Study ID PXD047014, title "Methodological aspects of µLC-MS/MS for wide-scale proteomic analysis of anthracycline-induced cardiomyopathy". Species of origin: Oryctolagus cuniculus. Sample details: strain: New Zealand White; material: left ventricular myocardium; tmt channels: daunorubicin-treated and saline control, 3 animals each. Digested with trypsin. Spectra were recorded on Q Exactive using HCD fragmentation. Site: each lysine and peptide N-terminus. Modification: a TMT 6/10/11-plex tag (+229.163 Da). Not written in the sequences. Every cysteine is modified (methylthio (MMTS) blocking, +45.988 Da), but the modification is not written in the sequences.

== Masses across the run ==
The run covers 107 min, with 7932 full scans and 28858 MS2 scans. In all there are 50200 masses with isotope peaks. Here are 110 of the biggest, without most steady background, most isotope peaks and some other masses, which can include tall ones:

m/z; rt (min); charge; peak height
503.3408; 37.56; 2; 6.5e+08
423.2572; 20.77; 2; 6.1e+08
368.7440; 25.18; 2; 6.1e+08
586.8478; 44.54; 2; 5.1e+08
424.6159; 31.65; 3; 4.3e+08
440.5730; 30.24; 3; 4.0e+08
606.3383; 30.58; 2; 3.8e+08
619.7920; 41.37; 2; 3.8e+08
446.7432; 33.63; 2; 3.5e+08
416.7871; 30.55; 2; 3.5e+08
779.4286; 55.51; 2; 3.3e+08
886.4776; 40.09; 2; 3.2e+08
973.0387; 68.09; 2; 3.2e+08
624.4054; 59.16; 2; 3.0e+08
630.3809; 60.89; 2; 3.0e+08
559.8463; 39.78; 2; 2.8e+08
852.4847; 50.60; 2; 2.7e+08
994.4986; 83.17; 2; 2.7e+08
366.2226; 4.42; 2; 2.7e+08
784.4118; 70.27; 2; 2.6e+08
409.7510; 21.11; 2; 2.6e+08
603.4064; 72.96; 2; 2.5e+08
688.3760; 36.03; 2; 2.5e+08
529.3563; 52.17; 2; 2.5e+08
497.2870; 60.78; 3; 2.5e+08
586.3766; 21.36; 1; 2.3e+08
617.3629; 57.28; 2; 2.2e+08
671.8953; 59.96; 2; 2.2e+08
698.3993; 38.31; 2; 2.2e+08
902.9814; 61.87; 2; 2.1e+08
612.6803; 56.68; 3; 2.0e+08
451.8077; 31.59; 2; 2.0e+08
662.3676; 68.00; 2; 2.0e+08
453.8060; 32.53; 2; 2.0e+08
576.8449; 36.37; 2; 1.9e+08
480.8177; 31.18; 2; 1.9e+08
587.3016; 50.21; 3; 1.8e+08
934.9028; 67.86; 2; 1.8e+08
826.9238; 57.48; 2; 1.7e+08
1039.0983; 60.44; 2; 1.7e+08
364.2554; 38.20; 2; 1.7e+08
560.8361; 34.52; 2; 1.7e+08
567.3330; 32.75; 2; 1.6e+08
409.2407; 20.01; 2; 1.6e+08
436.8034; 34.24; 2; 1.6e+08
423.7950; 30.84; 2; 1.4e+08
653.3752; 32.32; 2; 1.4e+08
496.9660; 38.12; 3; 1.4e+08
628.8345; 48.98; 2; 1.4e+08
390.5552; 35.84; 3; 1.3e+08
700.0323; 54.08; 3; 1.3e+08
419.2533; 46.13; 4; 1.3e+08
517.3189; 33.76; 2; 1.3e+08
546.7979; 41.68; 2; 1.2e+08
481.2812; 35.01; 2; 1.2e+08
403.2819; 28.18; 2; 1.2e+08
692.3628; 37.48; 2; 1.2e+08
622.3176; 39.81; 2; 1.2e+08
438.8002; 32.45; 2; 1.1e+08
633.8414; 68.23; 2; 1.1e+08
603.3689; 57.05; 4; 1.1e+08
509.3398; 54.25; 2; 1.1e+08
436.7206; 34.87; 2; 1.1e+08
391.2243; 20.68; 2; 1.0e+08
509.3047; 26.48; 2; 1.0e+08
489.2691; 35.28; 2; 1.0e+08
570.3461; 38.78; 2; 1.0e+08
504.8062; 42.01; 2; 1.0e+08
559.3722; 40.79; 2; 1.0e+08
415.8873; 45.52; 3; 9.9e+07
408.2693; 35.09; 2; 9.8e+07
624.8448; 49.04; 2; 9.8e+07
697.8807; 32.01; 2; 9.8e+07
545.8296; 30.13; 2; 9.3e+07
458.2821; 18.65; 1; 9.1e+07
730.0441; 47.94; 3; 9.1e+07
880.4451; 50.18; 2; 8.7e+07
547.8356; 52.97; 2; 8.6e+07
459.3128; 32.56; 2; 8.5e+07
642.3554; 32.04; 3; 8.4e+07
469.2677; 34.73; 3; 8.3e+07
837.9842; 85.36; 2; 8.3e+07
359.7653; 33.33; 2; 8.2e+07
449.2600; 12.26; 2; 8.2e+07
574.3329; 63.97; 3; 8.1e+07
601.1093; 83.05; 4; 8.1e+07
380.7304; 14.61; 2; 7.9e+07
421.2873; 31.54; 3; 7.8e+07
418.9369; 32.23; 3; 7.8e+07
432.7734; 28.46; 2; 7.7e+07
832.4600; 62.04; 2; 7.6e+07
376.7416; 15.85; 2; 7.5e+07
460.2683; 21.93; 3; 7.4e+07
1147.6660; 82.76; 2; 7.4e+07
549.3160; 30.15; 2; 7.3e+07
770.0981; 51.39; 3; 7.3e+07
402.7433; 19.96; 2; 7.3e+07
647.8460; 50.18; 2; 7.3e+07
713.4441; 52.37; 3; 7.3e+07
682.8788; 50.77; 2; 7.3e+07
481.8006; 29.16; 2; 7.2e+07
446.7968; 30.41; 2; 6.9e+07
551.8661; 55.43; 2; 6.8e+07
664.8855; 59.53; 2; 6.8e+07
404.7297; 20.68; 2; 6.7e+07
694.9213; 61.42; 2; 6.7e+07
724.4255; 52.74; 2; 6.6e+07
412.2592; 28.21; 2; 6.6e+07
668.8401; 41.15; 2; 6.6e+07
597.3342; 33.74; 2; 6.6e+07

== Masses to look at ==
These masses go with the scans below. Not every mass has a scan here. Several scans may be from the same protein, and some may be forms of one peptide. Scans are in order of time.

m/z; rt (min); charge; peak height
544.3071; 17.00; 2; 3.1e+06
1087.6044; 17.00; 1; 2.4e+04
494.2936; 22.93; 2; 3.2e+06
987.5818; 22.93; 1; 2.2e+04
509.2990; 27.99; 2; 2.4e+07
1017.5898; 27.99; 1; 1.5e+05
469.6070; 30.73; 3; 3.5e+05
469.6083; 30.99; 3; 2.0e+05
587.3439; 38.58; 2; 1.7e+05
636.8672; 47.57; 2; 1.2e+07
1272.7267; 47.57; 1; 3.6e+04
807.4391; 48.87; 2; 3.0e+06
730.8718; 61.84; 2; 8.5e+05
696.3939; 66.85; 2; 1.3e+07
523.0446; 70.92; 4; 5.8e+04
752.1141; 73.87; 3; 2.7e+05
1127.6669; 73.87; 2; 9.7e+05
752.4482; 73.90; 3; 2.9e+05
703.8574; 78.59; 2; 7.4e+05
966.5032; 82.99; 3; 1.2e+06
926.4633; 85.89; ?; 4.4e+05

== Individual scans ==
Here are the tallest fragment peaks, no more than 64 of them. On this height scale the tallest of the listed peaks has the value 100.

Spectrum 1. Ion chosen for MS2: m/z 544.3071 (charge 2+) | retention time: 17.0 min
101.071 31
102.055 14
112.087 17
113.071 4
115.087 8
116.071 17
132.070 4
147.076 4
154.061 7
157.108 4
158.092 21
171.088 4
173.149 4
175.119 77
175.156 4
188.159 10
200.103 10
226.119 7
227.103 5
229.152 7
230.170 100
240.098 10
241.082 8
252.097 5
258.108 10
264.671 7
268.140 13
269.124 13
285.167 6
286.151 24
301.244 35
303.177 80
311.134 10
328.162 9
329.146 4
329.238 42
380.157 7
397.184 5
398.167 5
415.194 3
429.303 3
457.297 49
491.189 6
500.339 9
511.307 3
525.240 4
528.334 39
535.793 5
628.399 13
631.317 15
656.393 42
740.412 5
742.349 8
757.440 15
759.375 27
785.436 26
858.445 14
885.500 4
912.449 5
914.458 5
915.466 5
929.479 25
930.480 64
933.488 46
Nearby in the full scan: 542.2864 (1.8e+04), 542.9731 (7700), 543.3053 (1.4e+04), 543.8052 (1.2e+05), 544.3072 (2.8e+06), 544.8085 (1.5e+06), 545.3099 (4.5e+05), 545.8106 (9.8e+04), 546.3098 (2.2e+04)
Rank 1: VQAQEQR
Confidence in the match: confident
Alternative assignments: -
Protein: Coronin (CORO6, G1TV28)
Ion assignments:
175.119 → y1 +R
303.177 → y2 +Q
631.317 → y5 +AQE
759.375 → y6 +Q
329.238 → b1 +V
457.297 → b2 +Q
528.334 → b3 +A
656.393 → b4 +Q
785.436 → b5 +E
157.108 → y1-18
158.092 → y1-17
285.167 → y2-18
286.151 → y2-17
415.194 → y3-17
742.349 → y6-17
511.307 → b3-17
301.244 → a1
429.303 → a2
500.339 → a3
628.399 → a4
757.440 → a5
535.793 → prec-17^2+
200.103 → internal-QA
240.098 → internal-QE-18
258.108 → internal-QE
311.134 → internal-AQE-18
328.162 → internal-QAQ
329.146 → internal-AQE
101.071 → imm. Q
102.055 → imm. E
112.087 → imm. R-17
230.170 → cleaved tag

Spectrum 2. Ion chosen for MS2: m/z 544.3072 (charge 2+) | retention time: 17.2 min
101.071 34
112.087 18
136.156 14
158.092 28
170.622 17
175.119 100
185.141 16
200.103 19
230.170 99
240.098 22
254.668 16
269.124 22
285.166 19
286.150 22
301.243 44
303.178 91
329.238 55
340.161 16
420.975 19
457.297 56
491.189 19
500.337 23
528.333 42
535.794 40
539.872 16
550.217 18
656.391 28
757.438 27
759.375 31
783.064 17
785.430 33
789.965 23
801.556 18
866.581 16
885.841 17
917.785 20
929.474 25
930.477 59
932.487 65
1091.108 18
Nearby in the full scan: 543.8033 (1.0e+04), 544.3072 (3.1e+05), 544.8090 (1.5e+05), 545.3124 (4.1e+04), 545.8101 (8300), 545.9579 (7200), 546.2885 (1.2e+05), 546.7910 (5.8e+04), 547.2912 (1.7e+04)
Same precursor as scan 1 and at about the same time. The peaks in common include that scan's b1, b2, b3, b4, b5, y1, y2 and y6.
Rank 1: VQAQEQR
Confidence in the match: confident
Alternative assignments: -
Protein: Coronin (CORO6, G1TV28)
Ion assignments:
175.119 → y1 +R
303.178 → y2 +Q
759.375 → y6
329.238 → b1 +V
457.297 → b2 +Q
528.333 → b3 +A
656.391 → b4 +Q
785.430 → b5 +E
158.092 → y1-17
285.166 → y2-18
286.150 → y2-17
301.243 → a1
500.337 → a3
757.438 → a5
535.794 → prec-17^2+
200.103 → internal-QA
101.071 → imm. Q
112.087 → imm. R-17
230.170 → cleaved tag

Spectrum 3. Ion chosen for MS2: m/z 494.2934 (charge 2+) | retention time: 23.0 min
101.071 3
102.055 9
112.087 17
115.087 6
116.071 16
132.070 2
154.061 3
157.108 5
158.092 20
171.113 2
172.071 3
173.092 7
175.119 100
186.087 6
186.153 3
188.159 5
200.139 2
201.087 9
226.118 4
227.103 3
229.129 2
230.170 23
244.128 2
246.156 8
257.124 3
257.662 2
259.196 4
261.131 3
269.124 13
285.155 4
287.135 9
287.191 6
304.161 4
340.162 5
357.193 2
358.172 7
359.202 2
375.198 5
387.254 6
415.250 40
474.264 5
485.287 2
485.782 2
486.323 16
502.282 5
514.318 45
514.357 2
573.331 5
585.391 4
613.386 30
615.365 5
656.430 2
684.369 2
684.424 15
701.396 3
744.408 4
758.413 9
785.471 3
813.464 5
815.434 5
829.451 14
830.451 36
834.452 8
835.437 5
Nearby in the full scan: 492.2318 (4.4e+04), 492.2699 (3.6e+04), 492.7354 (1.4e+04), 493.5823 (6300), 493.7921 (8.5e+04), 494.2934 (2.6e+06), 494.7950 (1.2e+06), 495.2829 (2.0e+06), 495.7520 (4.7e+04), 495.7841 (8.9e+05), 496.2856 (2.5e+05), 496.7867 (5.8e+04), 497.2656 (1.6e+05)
Rank 1: GQVVAER
Confidence in the match: fairly confident
Alternative assignments: -
Protein: Coronin (CORO6, G1TV28)
Ion assignments:
175.119 → y1 +R
304.161 → y2 +E
375.198 → y3 +A
474.264 → y4 +V
573.331 → y5 +V
701.396 → y6 +Q
287.191 → b1 +G
415.250 → b2 +Q
514.318 → b3 +V
613.386 → b4 +V
684.424 → b5 +A
813.464 → b6 +E
157.108 → y1-18
158.092 → y1-17
287.135 → y2-17
358.172 → y3-17
684.369 → y6-17
259.196 → a1
387.254 → a2
486.323 → a3
585.391 → a4
656.430 → a5
785.471 → a6
485.287 → prec-18^2+
485.782 → prec-17^2+
171.113 → internal-VA
173.092 → internal-AE-28
201.087 → internal-AE
101.071 → imm. Q
102.055 → imm. E
112.087 → imm. R-17
230.170 → cleaved tag

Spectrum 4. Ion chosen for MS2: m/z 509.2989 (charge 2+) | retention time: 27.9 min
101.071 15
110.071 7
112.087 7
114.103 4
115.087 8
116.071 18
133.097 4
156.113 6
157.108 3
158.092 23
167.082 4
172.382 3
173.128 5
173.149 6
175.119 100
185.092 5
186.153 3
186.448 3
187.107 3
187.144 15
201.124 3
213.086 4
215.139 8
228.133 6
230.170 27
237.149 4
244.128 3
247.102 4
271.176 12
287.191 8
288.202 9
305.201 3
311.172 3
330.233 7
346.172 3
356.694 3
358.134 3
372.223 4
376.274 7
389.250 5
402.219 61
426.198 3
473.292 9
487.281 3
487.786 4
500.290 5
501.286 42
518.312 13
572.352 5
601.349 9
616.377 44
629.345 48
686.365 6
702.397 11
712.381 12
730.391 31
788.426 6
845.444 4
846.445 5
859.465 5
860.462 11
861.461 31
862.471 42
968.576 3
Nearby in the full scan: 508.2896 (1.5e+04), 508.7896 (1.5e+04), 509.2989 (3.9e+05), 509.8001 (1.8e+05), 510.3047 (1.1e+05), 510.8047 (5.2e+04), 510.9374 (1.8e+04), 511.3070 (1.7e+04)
Rank 1: GDVQTIR
Confidence in the match: confident
Alternative assignments: -
Protein: Xin actin binding repeat containing 1 (XIRP1, G1U037)
Ion assignments:
175.119 → y1 +R
288.202 → y2 +I
389.250 → y3 +T
616.377 → y5 +VQ
287.191 → b1 +G
402.219 → b2 +D
501.286 → b3 +V
629.345 → b4 +Q
730.391 → b5 +T
157.108 → y1-18
158.092 → y1-17
271.176 → y2-17
372.223 → y3-17
712.381 → b5-18
473.292 → a3
601.349 → a4
702.397 → a5
500.290 → prec-18^2+
187.144 → internal-TI-28
215.139 → internal-TI
228.133 → internal-VQ
101.071 → imm. Q
112.087 → imm. R-17
230.170 → cleaved tag

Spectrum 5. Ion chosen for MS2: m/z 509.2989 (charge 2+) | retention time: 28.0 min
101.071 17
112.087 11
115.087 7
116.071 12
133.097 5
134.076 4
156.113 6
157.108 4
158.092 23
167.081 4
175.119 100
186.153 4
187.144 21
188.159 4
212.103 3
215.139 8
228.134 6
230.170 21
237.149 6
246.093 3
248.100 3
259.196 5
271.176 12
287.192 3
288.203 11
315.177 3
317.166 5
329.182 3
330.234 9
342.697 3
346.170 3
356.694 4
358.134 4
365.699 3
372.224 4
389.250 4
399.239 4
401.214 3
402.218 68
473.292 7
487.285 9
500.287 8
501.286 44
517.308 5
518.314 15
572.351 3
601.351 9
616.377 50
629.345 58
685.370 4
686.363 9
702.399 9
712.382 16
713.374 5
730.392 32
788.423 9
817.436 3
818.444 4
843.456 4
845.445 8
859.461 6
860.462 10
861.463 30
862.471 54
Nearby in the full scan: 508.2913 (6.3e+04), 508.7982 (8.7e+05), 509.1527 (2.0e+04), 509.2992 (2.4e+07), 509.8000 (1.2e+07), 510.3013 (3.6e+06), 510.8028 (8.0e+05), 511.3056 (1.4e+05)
The same precursor as scan 4 and at about the same time. The peaks in common include scan 4's b2, b3, b4, b5, y1, y2, y3 and y5.
Rank 1: GDVQTIR
Confidence in the match: confident
Alternative assignments: -
Protein: Xin actin binding repeat containing 1 (XIRP1, G1U037)
Ion assignments:
175.119 → y1 +R
288.203 → y2 +I
389.250 → y3 +T
517.308 → y4 +Q
616.377 → y5 +V
287.192 → b1 +G
402.218 → b2 +D
501.286 → b3 +V
629.345 → b4 +Q
730.392 → b5 +T
157.108 → y1-18
158.092 → y1-17
271.176 → y2-17
372.224 → y3-17
712.382 → b5-18
259.196 → a1
473.292 → a3
601.351 → a4
702.399 → a5
500.287 → prec-18^2+
187.144 → internal-TI-28
215.139 → internal-TI
228.134 → internal-VQ
329.182 → internal-VQT
101.071 → imm. Q
112.087 → imm. R-17
230.170 → cleaved tag

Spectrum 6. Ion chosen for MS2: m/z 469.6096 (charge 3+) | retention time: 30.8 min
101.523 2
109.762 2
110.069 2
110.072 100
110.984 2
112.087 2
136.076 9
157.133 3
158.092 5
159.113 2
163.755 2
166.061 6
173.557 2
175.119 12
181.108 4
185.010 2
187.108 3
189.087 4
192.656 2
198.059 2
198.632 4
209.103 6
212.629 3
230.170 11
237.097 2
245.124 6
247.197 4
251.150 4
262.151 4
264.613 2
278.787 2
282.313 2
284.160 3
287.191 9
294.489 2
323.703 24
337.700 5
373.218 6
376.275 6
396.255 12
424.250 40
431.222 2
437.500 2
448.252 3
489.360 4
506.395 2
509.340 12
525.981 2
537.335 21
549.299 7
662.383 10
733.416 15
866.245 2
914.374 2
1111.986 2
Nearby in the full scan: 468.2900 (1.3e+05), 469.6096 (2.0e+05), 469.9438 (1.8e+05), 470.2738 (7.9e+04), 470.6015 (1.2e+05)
Rank 1: GHLHALTSVSR
Confidence in the match: confident
Alternative assignments: -
Protein: Xin actin binding repeat containing 1 (XIRP1, G1U037)
Ion assignments:
175.119 → y1 +R
262.151 → y2 +S
448.252 → y4 +SV
549.299 → y5 +T
662.383 → y6 +L
733.416 → y7 +A
287.191 → b1 +G
424.250 → b2 +H
212.629 → b2^2+
537.335 → b3 +L
337.700 → b4^2+ +H
373.218 → b5^2+ +A
158.092 → y1-17
245.124 → y2-17
431.222 → y4-17
396.255 → a2
509.340 → a3
159.113 → internal-SV-28
181.108 → internal-HA-28
187.108 → internal-SV
189.087 → internal-TS
209.103 → internal-HA
251.150 → internal-HL
110.072 → imm. H
112.087 → imm. R-17
230.170 → cleaved tag

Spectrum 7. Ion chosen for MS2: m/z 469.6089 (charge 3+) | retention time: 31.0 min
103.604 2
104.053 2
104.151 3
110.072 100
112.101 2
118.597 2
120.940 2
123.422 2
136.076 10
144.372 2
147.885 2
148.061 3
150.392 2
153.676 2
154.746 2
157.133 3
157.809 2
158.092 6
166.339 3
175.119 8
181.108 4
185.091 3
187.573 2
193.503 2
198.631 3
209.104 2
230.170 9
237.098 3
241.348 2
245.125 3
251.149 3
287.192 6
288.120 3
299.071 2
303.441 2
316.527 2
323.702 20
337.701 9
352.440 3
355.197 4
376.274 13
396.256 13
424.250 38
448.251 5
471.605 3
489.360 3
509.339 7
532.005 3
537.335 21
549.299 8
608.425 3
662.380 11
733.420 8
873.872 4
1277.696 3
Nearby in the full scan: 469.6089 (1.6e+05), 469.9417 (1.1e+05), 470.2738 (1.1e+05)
The same precursor as scan 6 and at about the same time. The peaks in common include scan 6's b2, b3, b4^2+, y1, y4, y5, y6 and y7.
Rank 1: GHLHALTSVSR
Confidence in the match: confident
Alternative assignments: -
Protein: Xin actin binding repeat containing 1 (XIRP1, G1U037)
Ion assignments:
175.119 → y1 +R
448.251 → y4 +SVS
549.299 → y5 +T
662.380 → y6 +L
733.420 → y7 +A
287.192 → b1 +G
424.250 → b2 +H
537.335 → b3 +L
337.701 → b4^2+ +H
158.092 → y1-17
245.125 → y2-17
396.256 → a2
509.339 → a3
181.108 → internal-HA-28
209.104 → internal-HA
251.149 → internal-HL
110.072 → imm. H
230.170 → cleaved tag

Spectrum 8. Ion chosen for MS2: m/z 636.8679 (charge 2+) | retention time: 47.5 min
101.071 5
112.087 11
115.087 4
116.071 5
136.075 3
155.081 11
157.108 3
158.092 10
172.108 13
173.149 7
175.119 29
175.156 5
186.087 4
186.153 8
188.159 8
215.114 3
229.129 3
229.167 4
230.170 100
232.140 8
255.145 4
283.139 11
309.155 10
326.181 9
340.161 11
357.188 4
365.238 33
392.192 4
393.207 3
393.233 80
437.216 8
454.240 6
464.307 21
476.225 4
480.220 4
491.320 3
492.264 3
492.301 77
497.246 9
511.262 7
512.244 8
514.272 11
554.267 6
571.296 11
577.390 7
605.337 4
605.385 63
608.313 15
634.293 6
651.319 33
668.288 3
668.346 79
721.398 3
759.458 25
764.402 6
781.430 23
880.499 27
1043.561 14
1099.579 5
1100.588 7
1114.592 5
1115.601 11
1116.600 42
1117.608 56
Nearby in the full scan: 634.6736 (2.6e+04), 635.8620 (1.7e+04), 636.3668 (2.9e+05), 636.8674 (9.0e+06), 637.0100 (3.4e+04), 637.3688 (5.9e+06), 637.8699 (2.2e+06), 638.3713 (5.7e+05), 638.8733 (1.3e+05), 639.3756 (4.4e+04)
Rank 1: YVLPGPGQGR
Confidence in the match: confident
Alternative assignments: -
Protein: Xin actin binding repeat containing 1 (XIRP1, G1U037)
Ion assignments:
175.119 → y1 +R
232.140 → y2 +G
514.272 → y5 +PGQ
571.296 → y6 +G
668.346 → y7 +P
781.430 → y8 +L
880.499 → y9 +V
393.233 → b1 +Y
492.301 → b2 +V
605.385 → b3 +L
759.458 → b5 +PG
157.108 → y1-18
158.092 → y1-17
215.114 → y2-17
497.246 → y5-17
554.267 → y6-17
651.319 → y7-17
764.402 → y8-17
365.238 → a1
464.307 → a2
577.390 → a3
155.081 → internal-PG
186.087 → internal-GQ
283.139 → internal-PGQ
309.155 → internal-PGPG
340.161 → internal-GPGQ
437.216 → internal-PGPGQ
101.071 → imm. Q
112.087 → imm. R-17
136.075 → imm. Y
230.170 → cleaved tag

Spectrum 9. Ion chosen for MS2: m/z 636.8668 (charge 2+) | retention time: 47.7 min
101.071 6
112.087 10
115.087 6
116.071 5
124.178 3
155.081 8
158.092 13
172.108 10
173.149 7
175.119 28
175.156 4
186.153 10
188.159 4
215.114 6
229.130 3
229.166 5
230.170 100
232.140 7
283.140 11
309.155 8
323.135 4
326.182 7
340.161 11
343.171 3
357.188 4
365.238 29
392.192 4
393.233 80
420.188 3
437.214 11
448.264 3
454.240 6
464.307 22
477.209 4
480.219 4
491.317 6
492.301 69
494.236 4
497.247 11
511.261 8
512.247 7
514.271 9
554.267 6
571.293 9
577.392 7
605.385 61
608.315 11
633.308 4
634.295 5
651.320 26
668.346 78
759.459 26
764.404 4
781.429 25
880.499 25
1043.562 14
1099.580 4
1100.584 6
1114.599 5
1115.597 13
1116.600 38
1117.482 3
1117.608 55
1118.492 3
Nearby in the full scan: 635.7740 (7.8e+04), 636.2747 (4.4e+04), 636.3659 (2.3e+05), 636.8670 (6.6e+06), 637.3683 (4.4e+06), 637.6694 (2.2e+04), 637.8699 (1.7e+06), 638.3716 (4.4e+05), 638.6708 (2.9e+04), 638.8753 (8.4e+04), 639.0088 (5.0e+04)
The same precursor as scan 8 and at about the same time. Recurring here: that scan's b5, y1, y2, y5, y6, y7, y8 and y9.
Rank 1: YVLPGPGQGR
Confidence in the match: confident
Alternative assignments: -
Protein: Xin actin binding repeat containing 1 (XIRP1, G1U037)
Ion assignments:
175.119 → y1 +R
232.140 → y2 +G
514.271 → y5 +PGQ
571.293 → y6 +G
668.346 → y7 +P
781.429 → y8 +L
880.499 → y9 +V
393.233 → b1 +Y
492.301 → b2 +V
605.385 → b3 +L
759.459 → b5 +PG
158.092 → y1-17
215.114 → y2-17
343.171 → y3-17
497.247 → y5-17
554.267 → y6-17
651.320 → y7-17
764.404 → y8-17
365.238 → a1
464.307 → a2
577.392 → a3
155.081 → internal-PG
283.140 → internal-PGQ
309.155 → internal-PGPG
340.161 → internal-GPGQ
437.214 → internal-PGPGQ
494.236 → internal-PGPGQG
101.071 → imm. Q
112.087 → imm. R-17
230.170 → cleaved tag

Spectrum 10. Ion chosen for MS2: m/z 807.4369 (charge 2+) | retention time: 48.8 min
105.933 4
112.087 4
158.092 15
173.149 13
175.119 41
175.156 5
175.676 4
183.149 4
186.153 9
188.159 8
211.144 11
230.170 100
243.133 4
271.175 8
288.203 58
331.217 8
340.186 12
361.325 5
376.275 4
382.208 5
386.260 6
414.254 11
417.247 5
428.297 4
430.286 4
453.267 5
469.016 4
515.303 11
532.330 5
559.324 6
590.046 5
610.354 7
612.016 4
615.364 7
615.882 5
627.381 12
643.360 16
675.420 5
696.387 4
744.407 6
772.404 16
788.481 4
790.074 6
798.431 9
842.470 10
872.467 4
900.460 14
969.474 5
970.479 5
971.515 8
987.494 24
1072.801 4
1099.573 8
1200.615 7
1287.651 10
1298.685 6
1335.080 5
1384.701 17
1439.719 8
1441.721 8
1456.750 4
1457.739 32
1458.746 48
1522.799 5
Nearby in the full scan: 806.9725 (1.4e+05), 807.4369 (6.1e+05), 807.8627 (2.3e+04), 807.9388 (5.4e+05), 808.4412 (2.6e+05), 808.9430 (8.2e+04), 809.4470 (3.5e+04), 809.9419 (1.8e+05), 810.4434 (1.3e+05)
Rank 1: PSTQEQSPLELR
Confidence in the match: confident
Alternative assignments: -
Protein: Xin actin binding repeat containing 1 (XIRP1, G1U037)
Ion assignments:
175.119 → y1 +R
288.203 → y2 +L
417.247 → y3 +E
627.381 → y5 +PL
842.470 → y7 +QS
971.515 → y8 +E
1099.573 → y9 +Q
1200.615 → y10 +T
1287.651 → y11 +S
414.254 → b2 +PS
515.303 → b3 +T
643.360 → b4 +Q
772.404 → b5 +E
900.460 → b6 +Q
987.494 → b7 +S
158.092 → y1-17
271.175 → y2-17
610.354 → y5-17
969.474 → b7-18
386.260 → a2
615.364 → a4
744.407 → a5
872.467 → a6
798.431 → prec-18^2+
183.149 → internal-PL-28
211.144 → internal-PL
243.133 → internal-LE
340.186 → internal-PLE
453.267 → internal-PLEL
112.087 → imm. R-17
230.170 → cleaved tag
970.479 → b7-18 isotope

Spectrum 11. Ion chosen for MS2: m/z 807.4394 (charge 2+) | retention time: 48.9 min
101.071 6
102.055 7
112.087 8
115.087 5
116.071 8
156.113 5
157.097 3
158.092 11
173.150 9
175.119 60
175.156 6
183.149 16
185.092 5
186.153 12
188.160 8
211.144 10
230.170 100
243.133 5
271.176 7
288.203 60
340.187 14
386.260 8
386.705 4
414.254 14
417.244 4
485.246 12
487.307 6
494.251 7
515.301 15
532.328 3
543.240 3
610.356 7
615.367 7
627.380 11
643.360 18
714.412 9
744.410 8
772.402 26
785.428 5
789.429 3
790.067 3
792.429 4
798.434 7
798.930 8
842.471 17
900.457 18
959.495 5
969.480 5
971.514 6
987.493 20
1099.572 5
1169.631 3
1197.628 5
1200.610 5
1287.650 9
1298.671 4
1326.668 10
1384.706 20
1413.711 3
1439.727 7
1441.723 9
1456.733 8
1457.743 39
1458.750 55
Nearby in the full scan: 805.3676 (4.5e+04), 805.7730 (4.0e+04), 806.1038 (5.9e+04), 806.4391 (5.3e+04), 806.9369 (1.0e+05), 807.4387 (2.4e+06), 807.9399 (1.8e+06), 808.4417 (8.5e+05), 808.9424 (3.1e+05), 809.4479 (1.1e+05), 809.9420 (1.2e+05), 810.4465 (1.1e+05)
The same precursor as scan 10 and at about the same time. The peaks in common include scan 10's y2, y3, y5, y7, y8, y9, y10 and y11.
Rank 1: PSTQEQSPLELR
Confidence in the match: confident
Alternative assignments: -
Protein: Xin actin binding repeat containing 1 (XIRP1, G1U037)
Ion assignments:
175.119 → y1 +R
288.203 → y2 +L
417.244 → y3 +E
627.380 → y5 +PL
714.412 → y6 +S
842.471 → y7 +Q
971.514 → y8 +E
1099.572 → y9 +Q
1200.610 → y10 +T
1287.650 → y11 +S
414.254 → b2 +PS
515.301 → b3 +T
643.360 → b4 +Q
772.402 → b5 +E
900.457 → b6 +Q
987.493 → b7 +S
1197.628 → b9 +PL
1326.668 → b10 +E
158.092 → y1-17
271.176 → y2-17
610.356 → y5-17
969.480 → b7-18
386.260 → a2
487.307 → a3
615.367 → a4
744.410 → a5
959.495 → a7
1169.631 → a9
1298.671 → a10
798.434 → prec-18^2+
798.930 → prec-17^2+
157.097 → internal-SP-28
183.149 → internal-PL-28
185.092 → internal-SP
211.144 → internal-PL
243.133 → internal-LE
340.187 → internal-PLE
101.071 → imm. Q
102.055 → imm. E
112.087 → imm. R-17
230.170 → cleaved tag

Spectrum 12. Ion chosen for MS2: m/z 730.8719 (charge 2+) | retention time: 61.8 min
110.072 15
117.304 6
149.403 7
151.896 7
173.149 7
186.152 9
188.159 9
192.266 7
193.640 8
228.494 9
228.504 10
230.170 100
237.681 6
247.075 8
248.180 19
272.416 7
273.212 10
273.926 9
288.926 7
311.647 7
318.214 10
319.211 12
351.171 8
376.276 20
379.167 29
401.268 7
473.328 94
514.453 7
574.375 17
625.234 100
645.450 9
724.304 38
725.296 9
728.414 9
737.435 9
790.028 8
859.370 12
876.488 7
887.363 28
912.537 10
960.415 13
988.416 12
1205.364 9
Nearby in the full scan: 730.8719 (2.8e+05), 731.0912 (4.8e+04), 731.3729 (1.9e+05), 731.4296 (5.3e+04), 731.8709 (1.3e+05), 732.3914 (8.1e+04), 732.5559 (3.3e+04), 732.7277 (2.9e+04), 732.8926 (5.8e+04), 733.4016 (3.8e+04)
Rank 1: CMDVYTPK
Confidence in the match: confident
Alternative assignments: -
Protein: Casein kinase II subunit beta (CSNK2B, P67873)
Ion assignments:
376.276 → y1 +K
473.328 → y2 +P
574.375 → y3 +T
737.435 → y4 +Y
379.167 → b1 +C
625.234 → b3 +MD
724.304 → b4 +V
887.363 → b5 +Y
988.416 → b6 +T
351.171 → a1
859.370 → a5
960.415 → a6
247.075 → internal-MD
230.170 → cleaved tag

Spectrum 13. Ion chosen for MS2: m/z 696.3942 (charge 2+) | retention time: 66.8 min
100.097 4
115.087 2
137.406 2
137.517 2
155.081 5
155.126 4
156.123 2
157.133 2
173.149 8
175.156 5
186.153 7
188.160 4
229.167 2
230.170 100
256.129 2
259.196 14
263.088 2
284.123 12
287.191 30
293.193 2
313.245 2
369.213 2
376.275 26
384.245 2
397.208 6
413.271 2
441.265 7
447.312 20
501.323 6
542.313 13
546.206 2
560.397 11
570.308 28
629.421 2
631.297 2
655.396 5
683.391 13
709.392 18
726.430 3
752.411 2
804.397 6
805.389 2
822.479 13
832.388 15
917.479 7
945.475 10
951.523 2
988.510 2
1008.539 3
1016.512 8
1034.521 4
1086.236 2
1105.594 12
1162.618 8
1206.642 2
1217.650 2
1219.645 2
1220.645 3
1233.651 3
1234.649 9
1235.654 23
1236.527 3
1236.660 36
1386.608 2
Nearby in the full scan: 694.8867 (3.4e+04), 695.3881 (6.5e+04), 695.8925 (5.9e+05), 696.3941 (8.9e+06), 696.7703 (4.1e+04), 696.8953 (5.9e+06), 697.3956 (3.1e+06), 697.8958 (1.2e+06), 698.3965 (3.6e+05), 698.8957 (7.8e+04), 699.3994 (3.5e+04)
Rank 1: GPGELCLAK
Confidence in the match: confident
Alternative assignments: -
Protein: Xin actin binding repeat containing 1 (XIRP1, G1U037)
Ion assignments:
376.275 → y1 +K
447.312 → y2 +A
560.397 → y3 +L
709.392 → y4 +C
822.479 → y5 +L
951.523 → y6 +E
1008.539 → y7 +G
1105.594 → y8 +P
287.191 → b1 +G
384.245 → b2 +P
441.265 → b3 +G
570.308 → b4 +E
683.391 → b5 +L
832.388 → b6 +C
945.475 → b7 +L
1016.512 → b8 +A
259.196 → a1
413.271 → a3
542.313 → a4
655.396 → a5
804.397 → a6
917.479 → a7
988.510 → a8
155.081 → internal-PG
263.088 → internal-LC
284.123 → internal-PGE
397.208 → internal-PGEL
546.206 → internal-PGELC
230.170 → cleaved tag

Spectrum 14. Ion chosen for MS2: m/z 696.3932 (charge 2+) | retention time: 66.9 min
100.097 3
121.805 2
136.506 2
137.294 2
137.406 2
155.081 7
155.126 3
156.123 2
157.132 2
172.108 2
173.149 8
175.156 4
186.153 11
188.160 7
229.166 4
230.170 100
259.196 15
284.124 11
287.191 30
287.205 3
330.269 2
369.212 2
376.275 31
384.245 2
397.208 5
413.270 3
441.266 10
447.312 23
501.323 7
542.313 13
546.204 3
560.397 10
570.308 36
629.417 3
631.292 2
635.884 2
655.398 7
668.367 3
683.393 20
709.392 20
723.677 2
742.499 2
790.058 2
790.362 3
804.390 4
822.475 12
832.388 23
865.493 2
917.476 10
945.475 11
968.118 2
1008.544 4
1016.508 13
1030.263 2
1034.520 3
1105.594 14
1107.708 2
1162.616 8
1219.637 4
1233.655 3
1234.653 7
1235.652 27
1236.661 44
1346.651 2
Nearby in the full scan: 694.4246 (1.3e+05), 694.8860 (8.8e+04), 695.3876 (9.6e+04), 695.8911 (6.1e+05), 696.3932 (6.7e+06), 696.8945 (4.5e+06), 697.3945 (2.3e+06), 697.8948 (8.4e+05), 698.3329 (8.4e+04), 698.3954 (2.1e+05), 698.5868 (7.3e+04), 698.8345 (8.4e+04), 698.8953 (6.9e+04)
The same precursor as scan 13 and at about the same time. The peaks in common include scan 13's b8, y1, y2, y3, y4, y5, y7 and y8.
Rank 1: GPGELCLAK
Confidence in the match: confident
Alternative assignments: -
Protein: Xin actin binding repeat containing 1 (XIRP1, G1U037)
Ion assignments:
376.275 → y1 +K
447.312 → y2 +A
560.397 → y3 +L
709.392 → y4 +C
822.475 → y5 +L
1008.544 → y7 +GE
1105.594 → y8 +P
287.191 → b1 +G
384.245 → b2 +P
441.266 → b3 +G
570.308 → b4 +E
683.393 → b5 +L
832.388 → b6 +C
945.475 → b7 +L
1016.508 → b8 +A
259.196 → a1
413.270 → a3
542.313 → a4
655.398 → a5
804.390 → a6
917.476 → a7
155.081 → internal-PG
284.124 → internal-PGE
397.208 → internal-PGEL
546.204 → internal-PGELC
230.170 → cleaved tag

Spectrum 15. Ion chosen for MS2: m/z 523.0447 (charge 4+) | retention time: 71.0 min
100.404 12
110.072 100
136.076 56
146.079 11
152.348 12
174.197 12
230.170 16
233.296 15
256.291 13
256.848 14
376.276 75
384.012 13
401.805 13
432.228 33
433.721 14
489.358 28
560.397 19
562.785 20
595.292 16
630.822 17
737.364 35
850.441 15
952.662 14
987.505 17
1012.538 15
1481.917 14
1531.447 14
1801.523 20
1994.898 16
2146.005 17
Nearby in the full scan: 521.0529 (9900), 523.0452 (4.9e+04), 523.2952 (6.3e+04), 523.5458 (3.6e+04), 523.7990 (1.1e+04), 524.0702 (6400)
Rank 1: SDYAAIHHYLEALK
Confidence in the match: confident
Alternative assignments: -
Protein: Interferon induced protein with tetratricopeptide repeats 5 (IFIT5, A0A5F9CKL7)
Ion assignments:
376.276 → y1 +K
489.358 → y2 +L
560.397 → y3 +A
432.228 → b2 +SD
595.292 → b3 +Y
737.364 → b5 +AA
850.441 → b6 +I
987.505 → b7 +H
562.785 → b8^2+ +H
110.072 → imm. H
136.076 → imm. Y
230.170 → cleaved tag

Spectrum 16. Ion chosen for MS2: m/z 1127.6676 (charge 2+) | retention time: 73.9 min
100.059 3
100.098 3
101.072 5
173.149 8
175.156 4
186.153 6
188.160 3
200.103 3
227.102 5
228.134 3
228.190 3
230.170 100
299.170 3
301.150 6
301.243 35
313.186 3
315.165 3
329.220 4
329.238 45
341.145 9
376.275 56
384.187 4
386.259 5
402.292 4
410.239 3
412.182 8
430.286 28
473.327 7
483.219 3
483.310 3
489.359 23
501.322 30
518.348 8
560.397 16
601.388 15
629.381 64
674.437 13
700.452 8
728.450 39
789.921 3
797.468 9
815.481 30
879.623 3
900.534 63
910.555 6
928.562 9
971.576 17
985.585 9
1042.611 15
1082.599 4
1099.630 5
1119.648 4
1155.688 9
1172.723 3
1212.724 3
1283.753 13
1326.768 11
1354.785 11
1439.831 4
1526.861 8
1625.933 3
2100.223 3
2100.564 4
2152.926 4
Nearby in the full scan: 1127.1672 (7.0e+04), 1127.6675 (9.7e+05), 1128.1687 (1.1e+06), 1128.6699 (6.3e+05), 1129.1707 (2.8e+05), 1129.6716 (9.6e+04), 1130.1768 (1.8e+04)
Rank 1: VTAQVSLGGLQAPENALK
Confidence in the match: confident
Alternative assignments: -
Protein: Xin actin binding repeat containing 1 (XIRP1, G1U037)
Ion assignments:
376.275 → y1 +K
489.359 → y2 +L
560.397 → y3 +A
674.437 → y4 +N
900.534 → y6 +PE
971.576 → y7 +A
1099.630 → y8 +Q
1212.724 → y9 +L
1326.768 → y11 +GG
1439.831 → y12 +L
1526.861 → y13 +S
1625.933 → y14 +V
329.238 → b1 +V
430.286 → b2 +T
501.322 → b3 +A
629.381 → b4 +Q
728.450 → b5 +V
815.481 → b6 +S
928.562 → b7 +L
985.585 → b8 +G
1042.611 → b9 +G
1155.688 → b10 +L
1283.753 → b11 +Q
1354.785 → b12 +A
1082.599 → y8-17
483.310 → b3-18
797.468 → b6-18
910.555 → b7-18
301.243 → a1
402.292 → a2
473.327 → a3
601.388 → a4
700.452 → a5
200.103 → internal-AQ
227.102 → internal-PE
228.134 → internal-QV
299.170 → internal-AQV
301.150 → internal-TAQ
313.186 → internal-LQA
315.165 → internal-QVS
341.145 → internal-PEN
410.239 → internal-LQAP
412.182 → internal-APEN
101.072 → imm. Q
230.170 → cleaved tag

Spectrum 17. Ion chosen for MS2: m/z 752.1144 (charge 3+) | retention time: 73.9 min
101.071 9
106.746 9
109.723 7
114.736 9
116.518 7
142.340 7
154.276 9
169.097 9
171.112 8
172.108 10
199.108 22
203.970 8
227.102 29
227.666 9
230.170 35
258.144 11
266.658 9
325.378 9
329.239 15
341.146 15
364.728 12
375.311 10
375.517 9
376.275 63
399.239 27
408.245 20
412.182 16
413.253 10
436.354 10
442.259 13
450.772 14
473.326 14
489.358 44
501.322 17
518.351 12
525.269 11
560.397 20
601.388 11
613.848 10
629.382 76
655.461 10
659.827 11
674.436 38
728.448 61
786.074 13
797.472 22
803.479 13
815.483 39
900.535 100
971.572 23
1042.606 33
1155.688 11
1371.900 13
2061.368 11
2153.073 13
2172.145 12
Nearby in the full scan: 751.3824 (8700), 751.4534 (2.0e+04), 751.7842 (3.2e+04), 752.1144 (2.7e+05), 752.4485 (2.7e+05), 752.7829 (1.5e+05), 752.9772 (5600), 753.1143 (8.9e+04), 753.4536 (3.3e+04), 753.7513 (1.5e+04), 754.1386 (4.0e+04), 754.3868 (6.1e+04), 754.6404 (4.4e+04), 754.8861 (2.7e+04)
Same neutral mass as scan 16, in a different charge state and at about the same time. Shared peaks include that scan's b9, b10, y1, y2, y3, y4, y6 and y7.
Rank 1: VTAQVSLGGLQAPENALK
Confidence in the match: confident
Alternative assignments: -
Protein: Xin actin binding repeat containing 1 (XIRP1, G1U037)
Ion assignments:
376.275 → y1 +K
489.358 → y2 +L
560.397 → y3 +A
674.436 → y4 +N
803.479 → y5 +E
900.535 → y6 +P
450.772 → y6^2+
971.572 → y7 +A
329.239 → b1 +V
501.322 → b3 +TA
629.382 → b4 +Q
728.448 → b5 +V
815.483 → b6 +S
1042.606 → b9 +LGG
1155.688 → b10 +L
442.259 → y6-17^2+
797.472 → b6-18
473.326 → a3
601.388 → a4
169.097 → internal-AP
171.112 → internal-LG
199.108 → internal-PE-28
227.102 → internal-PE
258.144 → internal-SLG
341.146 → internal-PEN
412.182 → internal-APEN
525.269 → internal-PENAL
101.071 → imm. Q
230.170 → cleaved tag

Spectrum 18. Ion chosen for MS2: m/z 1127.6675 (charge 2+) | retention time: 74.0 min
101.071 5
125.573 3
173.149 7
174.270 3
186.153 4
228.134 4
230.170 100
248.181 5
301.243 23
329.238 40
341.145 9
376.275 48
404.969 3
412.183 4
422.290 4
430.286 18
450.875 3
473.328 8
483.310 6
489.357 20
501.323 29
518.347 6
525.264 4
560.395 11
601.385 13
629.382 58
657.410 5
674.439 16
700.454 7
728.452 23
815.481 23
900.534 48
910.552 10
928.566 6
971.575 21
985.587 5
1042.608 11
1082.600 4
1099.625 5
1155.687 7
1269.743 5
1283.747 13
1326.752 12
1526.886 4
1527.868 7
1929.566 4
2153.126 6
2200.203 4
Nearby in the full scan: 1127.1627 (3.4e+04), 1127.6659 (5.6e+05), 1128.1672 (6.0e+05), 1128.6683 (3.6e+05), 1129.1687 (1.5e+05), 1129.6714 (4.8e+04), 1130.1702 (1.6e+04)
The same precursor as scan 16 and at about the same time. Recurring here: scan 16's y2, y3, y4, y6, y7, y8, y11 and y13.
Rank 1: VTAQVSLGGLQAPENALK
Confidence in the match: confident
Alternative assignments: -
Protein: Xin actin binding repeat containing 1 (XIRP1, G1U037)
Ion assignments:
376.275 → y1 +K
489.357 → y2 +L
560.395 → y3 +A
674.439 → y4 +N
900.534 → y6 +PE
971.575 → y7 +A
1099.625 → y8 +Q
1269.743 → y10 +GL
1326.752 → y11 +G
1526.886 → y13 +SL
329.238 → b1 +V
430.286 → b2 +T
501.323 → b3 +A
629.382 → b4 +Q
728.452 → b5 +V
815.481 → b6 +S
928.566 → b7 +L
985.587 → b8 +G
1042.608 → b9 +G
1155.687 → b10 +L
1283.747 → b11 +Q
657.410 → y4-17
1082.600 → y8-17
483.310 → b3-18
910.552 → b7-18
301.243 → a1
473.328 → a3
601.385 → a4
700.454 → a5
228.134 → internal-QV
341.145 → internal-PEN
412.183 → internal-APEN
525.264 → internal-PENAL
101.071 → imm. Q
230.170 → cleaved tag

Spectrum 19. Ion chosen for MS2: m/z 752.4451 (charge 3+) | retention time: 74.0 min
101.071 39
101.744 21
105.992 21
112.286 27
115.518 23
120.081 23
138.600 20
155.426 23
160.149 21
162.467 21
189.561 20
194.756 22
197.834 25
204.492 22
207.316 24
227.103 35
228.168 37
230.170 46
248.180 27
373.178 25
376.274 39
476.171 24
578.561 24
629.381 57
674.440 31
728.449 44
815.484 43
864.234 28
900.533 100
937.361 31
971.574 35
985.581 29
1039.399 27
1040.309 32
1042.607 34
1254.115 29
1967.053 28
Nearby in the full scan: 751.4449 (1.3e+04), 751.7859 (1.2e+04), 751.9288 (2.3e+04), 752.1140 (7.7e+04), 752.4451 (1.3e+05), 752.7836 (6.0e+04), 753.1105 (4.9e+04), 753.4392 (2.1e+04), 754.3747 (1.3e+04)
Rank 1: VTAQVSLGGLQAPENALK at M+1
Confidence in the match: confident
Alternative assignments: -
Protein: Xin actin binding repeat containing 1 (XIRP1, G1U037)
Ion assignments:
376.274 → y1 +K
674.440 → y4 +NAL
900.533 → y6 +PE
971.574 → y7 +A
629.381 → b4
728.449 → b5 +V
815.484 → b6 +S
985.581 → b8 +LG
1042.607 → b9 +G
101.071 → imm. Q
230.170 → cleaved tag

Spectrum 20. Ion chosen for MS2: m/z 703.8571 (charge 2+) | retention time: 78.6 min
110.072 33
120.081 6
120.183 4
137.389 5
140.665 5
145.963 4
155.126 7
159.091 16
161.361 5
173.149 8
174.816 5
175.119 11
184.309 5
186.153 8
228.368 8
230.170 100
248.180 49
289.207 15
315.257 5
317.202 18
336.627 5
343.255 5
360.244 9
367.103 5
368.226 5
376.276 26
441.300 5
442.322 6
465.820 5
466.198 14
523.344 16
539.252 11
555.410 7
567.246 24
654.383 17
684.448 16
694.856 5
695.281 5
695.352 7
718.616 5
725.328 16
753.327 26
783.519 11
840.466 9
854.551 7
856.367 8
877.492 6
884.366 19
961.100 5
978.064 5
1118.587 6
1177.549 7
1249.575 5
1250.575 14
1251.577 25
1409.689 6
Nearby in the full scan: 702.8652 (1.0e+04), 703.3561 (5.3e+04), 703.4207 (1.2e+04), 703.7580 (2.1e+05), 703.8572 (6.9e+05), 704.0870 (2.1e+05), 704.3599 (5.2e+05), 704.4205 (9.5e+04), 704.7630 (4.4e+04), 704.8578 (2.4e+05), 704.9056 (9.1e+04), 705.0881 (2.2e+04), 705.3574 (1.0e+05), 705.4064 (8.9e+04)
Rank 1: SCTWMFK
Confidence in the match: confident
Alternative assignments: -
Protein: Xin actin binding repeat containing 1 (XIRP1, G1U037)
Ion assignments:
376.276 → y1 +K
523.344 → y2 +F
654.383 → y3 +M
840.466 → y4 +W
317.202 → b1 +S
466.198 → b2 +C
567.246 → b3 +T
753.327 → b4 +W
884.366 → b5 +M
289.207 → a1
539.252 → a3
725.328 → a4
856.367 → a5
694.856 → prec-18^2+
120.081 → imm. F
159.091 → imm. W
230.170 → cleaved tag
695.352 → prec-18^2+ isotope

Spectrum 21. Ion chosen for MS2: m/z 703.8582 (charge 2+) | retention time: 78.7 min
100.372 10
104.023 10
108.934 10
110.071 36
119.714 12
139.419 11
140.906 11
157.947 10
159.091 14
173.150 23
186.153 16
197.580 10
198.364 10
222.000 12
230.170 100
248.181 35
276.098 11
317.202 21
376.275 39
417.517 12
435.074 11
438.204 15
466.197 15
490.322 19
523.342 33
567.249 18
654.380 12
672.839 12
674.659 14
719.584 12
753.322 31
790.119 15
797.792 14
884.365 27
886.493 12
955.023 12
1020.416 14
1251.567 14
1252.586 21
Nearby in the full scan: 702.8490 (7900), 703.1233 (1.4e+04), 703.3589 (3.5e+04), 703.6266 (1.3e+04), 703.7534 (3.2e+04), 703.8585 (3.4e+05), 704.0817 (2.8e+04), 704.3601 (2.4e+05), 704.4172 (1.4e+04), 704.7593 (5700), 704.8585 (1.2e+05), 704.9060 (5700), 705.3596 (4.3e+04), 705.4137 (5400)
Same precursor as scan 20 and at about the same time. The peaks in common include that scan's b1, b2, b3, b4, b5, y1, y2 and y3.
Rank 1: SCTWMFK
Confidence in the match: confident
Alternative assignments: -
Protein: Xin actin binding repeat containing 1 (XIRP1, G1U037)
Ion assignments:
376.275 → y1 +K
523.342 → y2 +F
654.380 → y3 +M
317.202 → b1 +S
466.197 → b2 +C
567.249 → b3 +T
753.322 → b4 +W
884.365 → b5 +M
438.204 → a2
159.091 → imm. W
230.170 → cleaved tag

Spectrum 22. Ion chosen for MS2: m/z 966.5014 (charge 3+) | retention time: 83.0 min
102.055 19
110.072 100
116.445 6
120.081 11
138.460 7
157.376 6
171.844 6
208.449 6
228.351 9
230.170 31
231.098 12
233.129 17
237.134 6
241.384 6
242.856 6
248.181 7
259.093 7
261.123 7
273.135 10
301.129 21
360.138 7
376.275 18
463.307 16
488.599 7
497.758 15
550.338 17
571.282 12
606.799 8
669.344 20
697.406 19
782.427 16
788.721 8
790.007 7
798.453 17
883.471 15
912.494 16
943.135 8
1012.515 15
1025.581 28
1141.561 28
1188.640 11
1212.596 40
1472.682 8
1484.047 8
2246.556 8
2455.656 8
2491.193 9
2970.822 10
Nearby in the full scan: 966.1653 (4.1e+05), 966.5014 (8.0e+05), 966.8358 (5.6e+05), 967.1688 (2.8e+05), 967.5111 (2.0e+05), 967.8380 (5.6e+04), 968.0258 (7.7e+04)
Rank 1: YFEITEEAPYVHYLNTFSSK at M+1
Confidence in the match: confident
Alternative assignments: -
Protein: Coronin (CORO6, G1TV28)
Ion assignments:
376.275 → y1 +K
463.307 → y2 +S
550.338 → y3 +S
697.406 → y4 +F
798.453 → y5 +T
912.494 → y6 +N
1025.581 → y7 +L
1188.640 → y8 +Y
669.344 → b3 +YFE
782.427 → b4 +I
883.471 → b5 +T
1012.515 → b6 +E
1141.561 → b7 +E
1212.596 → b8 +A
231.098 → internal-TE
233.129 → internal-PY-28
237.134 → internal-VH
259.093 → internal-EE
261.123 → internal-PY
273.135 → internal-HY-28
301.129 → internal-HY
360.138 → internal-TEE
102.055 → imm. E
110.072 → imm. H
120.081 → imm. F
230.170 → cleaved tag

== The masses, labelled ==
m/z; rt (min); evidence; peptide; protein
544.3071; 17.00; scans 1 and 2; VQAQEQR; CORO6
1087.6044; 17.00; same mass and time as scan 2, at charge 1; VQAQEQR; CORO6
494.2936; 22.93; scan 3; GQVVAER; CORO6
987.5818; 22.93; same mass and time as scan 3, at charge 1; GQVVAER; CORO6
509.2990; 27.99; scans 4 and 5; GDVQTIR; XIRP1
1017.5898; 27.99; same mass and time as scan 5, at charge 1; GDVQTIR; XIRP1
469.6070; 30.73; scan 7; GHLHALTSVSR; XIRP1
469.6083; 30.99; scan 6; GHLHALTSVSR; XIRP1
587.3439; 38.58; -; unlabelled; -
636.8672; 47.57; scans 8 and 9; YVLPGPGQGR; XIRP1
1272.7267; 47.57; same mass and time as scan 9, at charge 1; YVLPGPGQGR; XIRP1
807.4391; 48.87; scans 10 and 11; PSTQEQSPLELR; XIRP1
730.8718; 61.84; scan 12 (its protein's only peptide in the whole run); CMDVYTPK; CSNK2B (rests on one peptide)
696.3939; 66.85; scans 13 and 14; GPGELCLAK; XIRP1
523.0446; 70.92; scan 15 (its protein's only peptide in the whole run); SDYAAIHHYLEALK; IFIT5 (rests on one peptide)
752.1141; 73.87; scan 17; VTAQVSLGGLQAPENALK; XIRP1
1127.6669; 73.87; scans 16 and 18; VTAQVSLGGLQAPENALK; XIRP1
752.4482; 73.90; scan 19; VTAQVSLGGLQAPENALK at M+1; XIRP1
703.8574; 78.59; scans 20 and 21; SCTWMFK; XIRP1
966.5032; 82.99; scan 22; YFEITEEAPYVHYLNTFSSK at M+1; CORO6
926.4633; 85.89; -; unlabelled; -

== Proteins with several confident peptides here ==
- Scans 1, 2, 3 and 22: 3 peptides of Coronin (CORO6, G1TV28). These scans cover residues 207-213, 293-312 and 450-456 of its 472 residues.
- Scans 4, 5, 6, 7, 8, 9, 10, 11, 13, 14, 16, 17, 18, 19, 20 and 21: 7 peptides of Xin actin binding repeat containing 1 (XIRP1, G1U037). These scans cover residues 206-217, 352-362, 450-456, 486-492, 657-675 and 1075-1092 of its 1691 residues.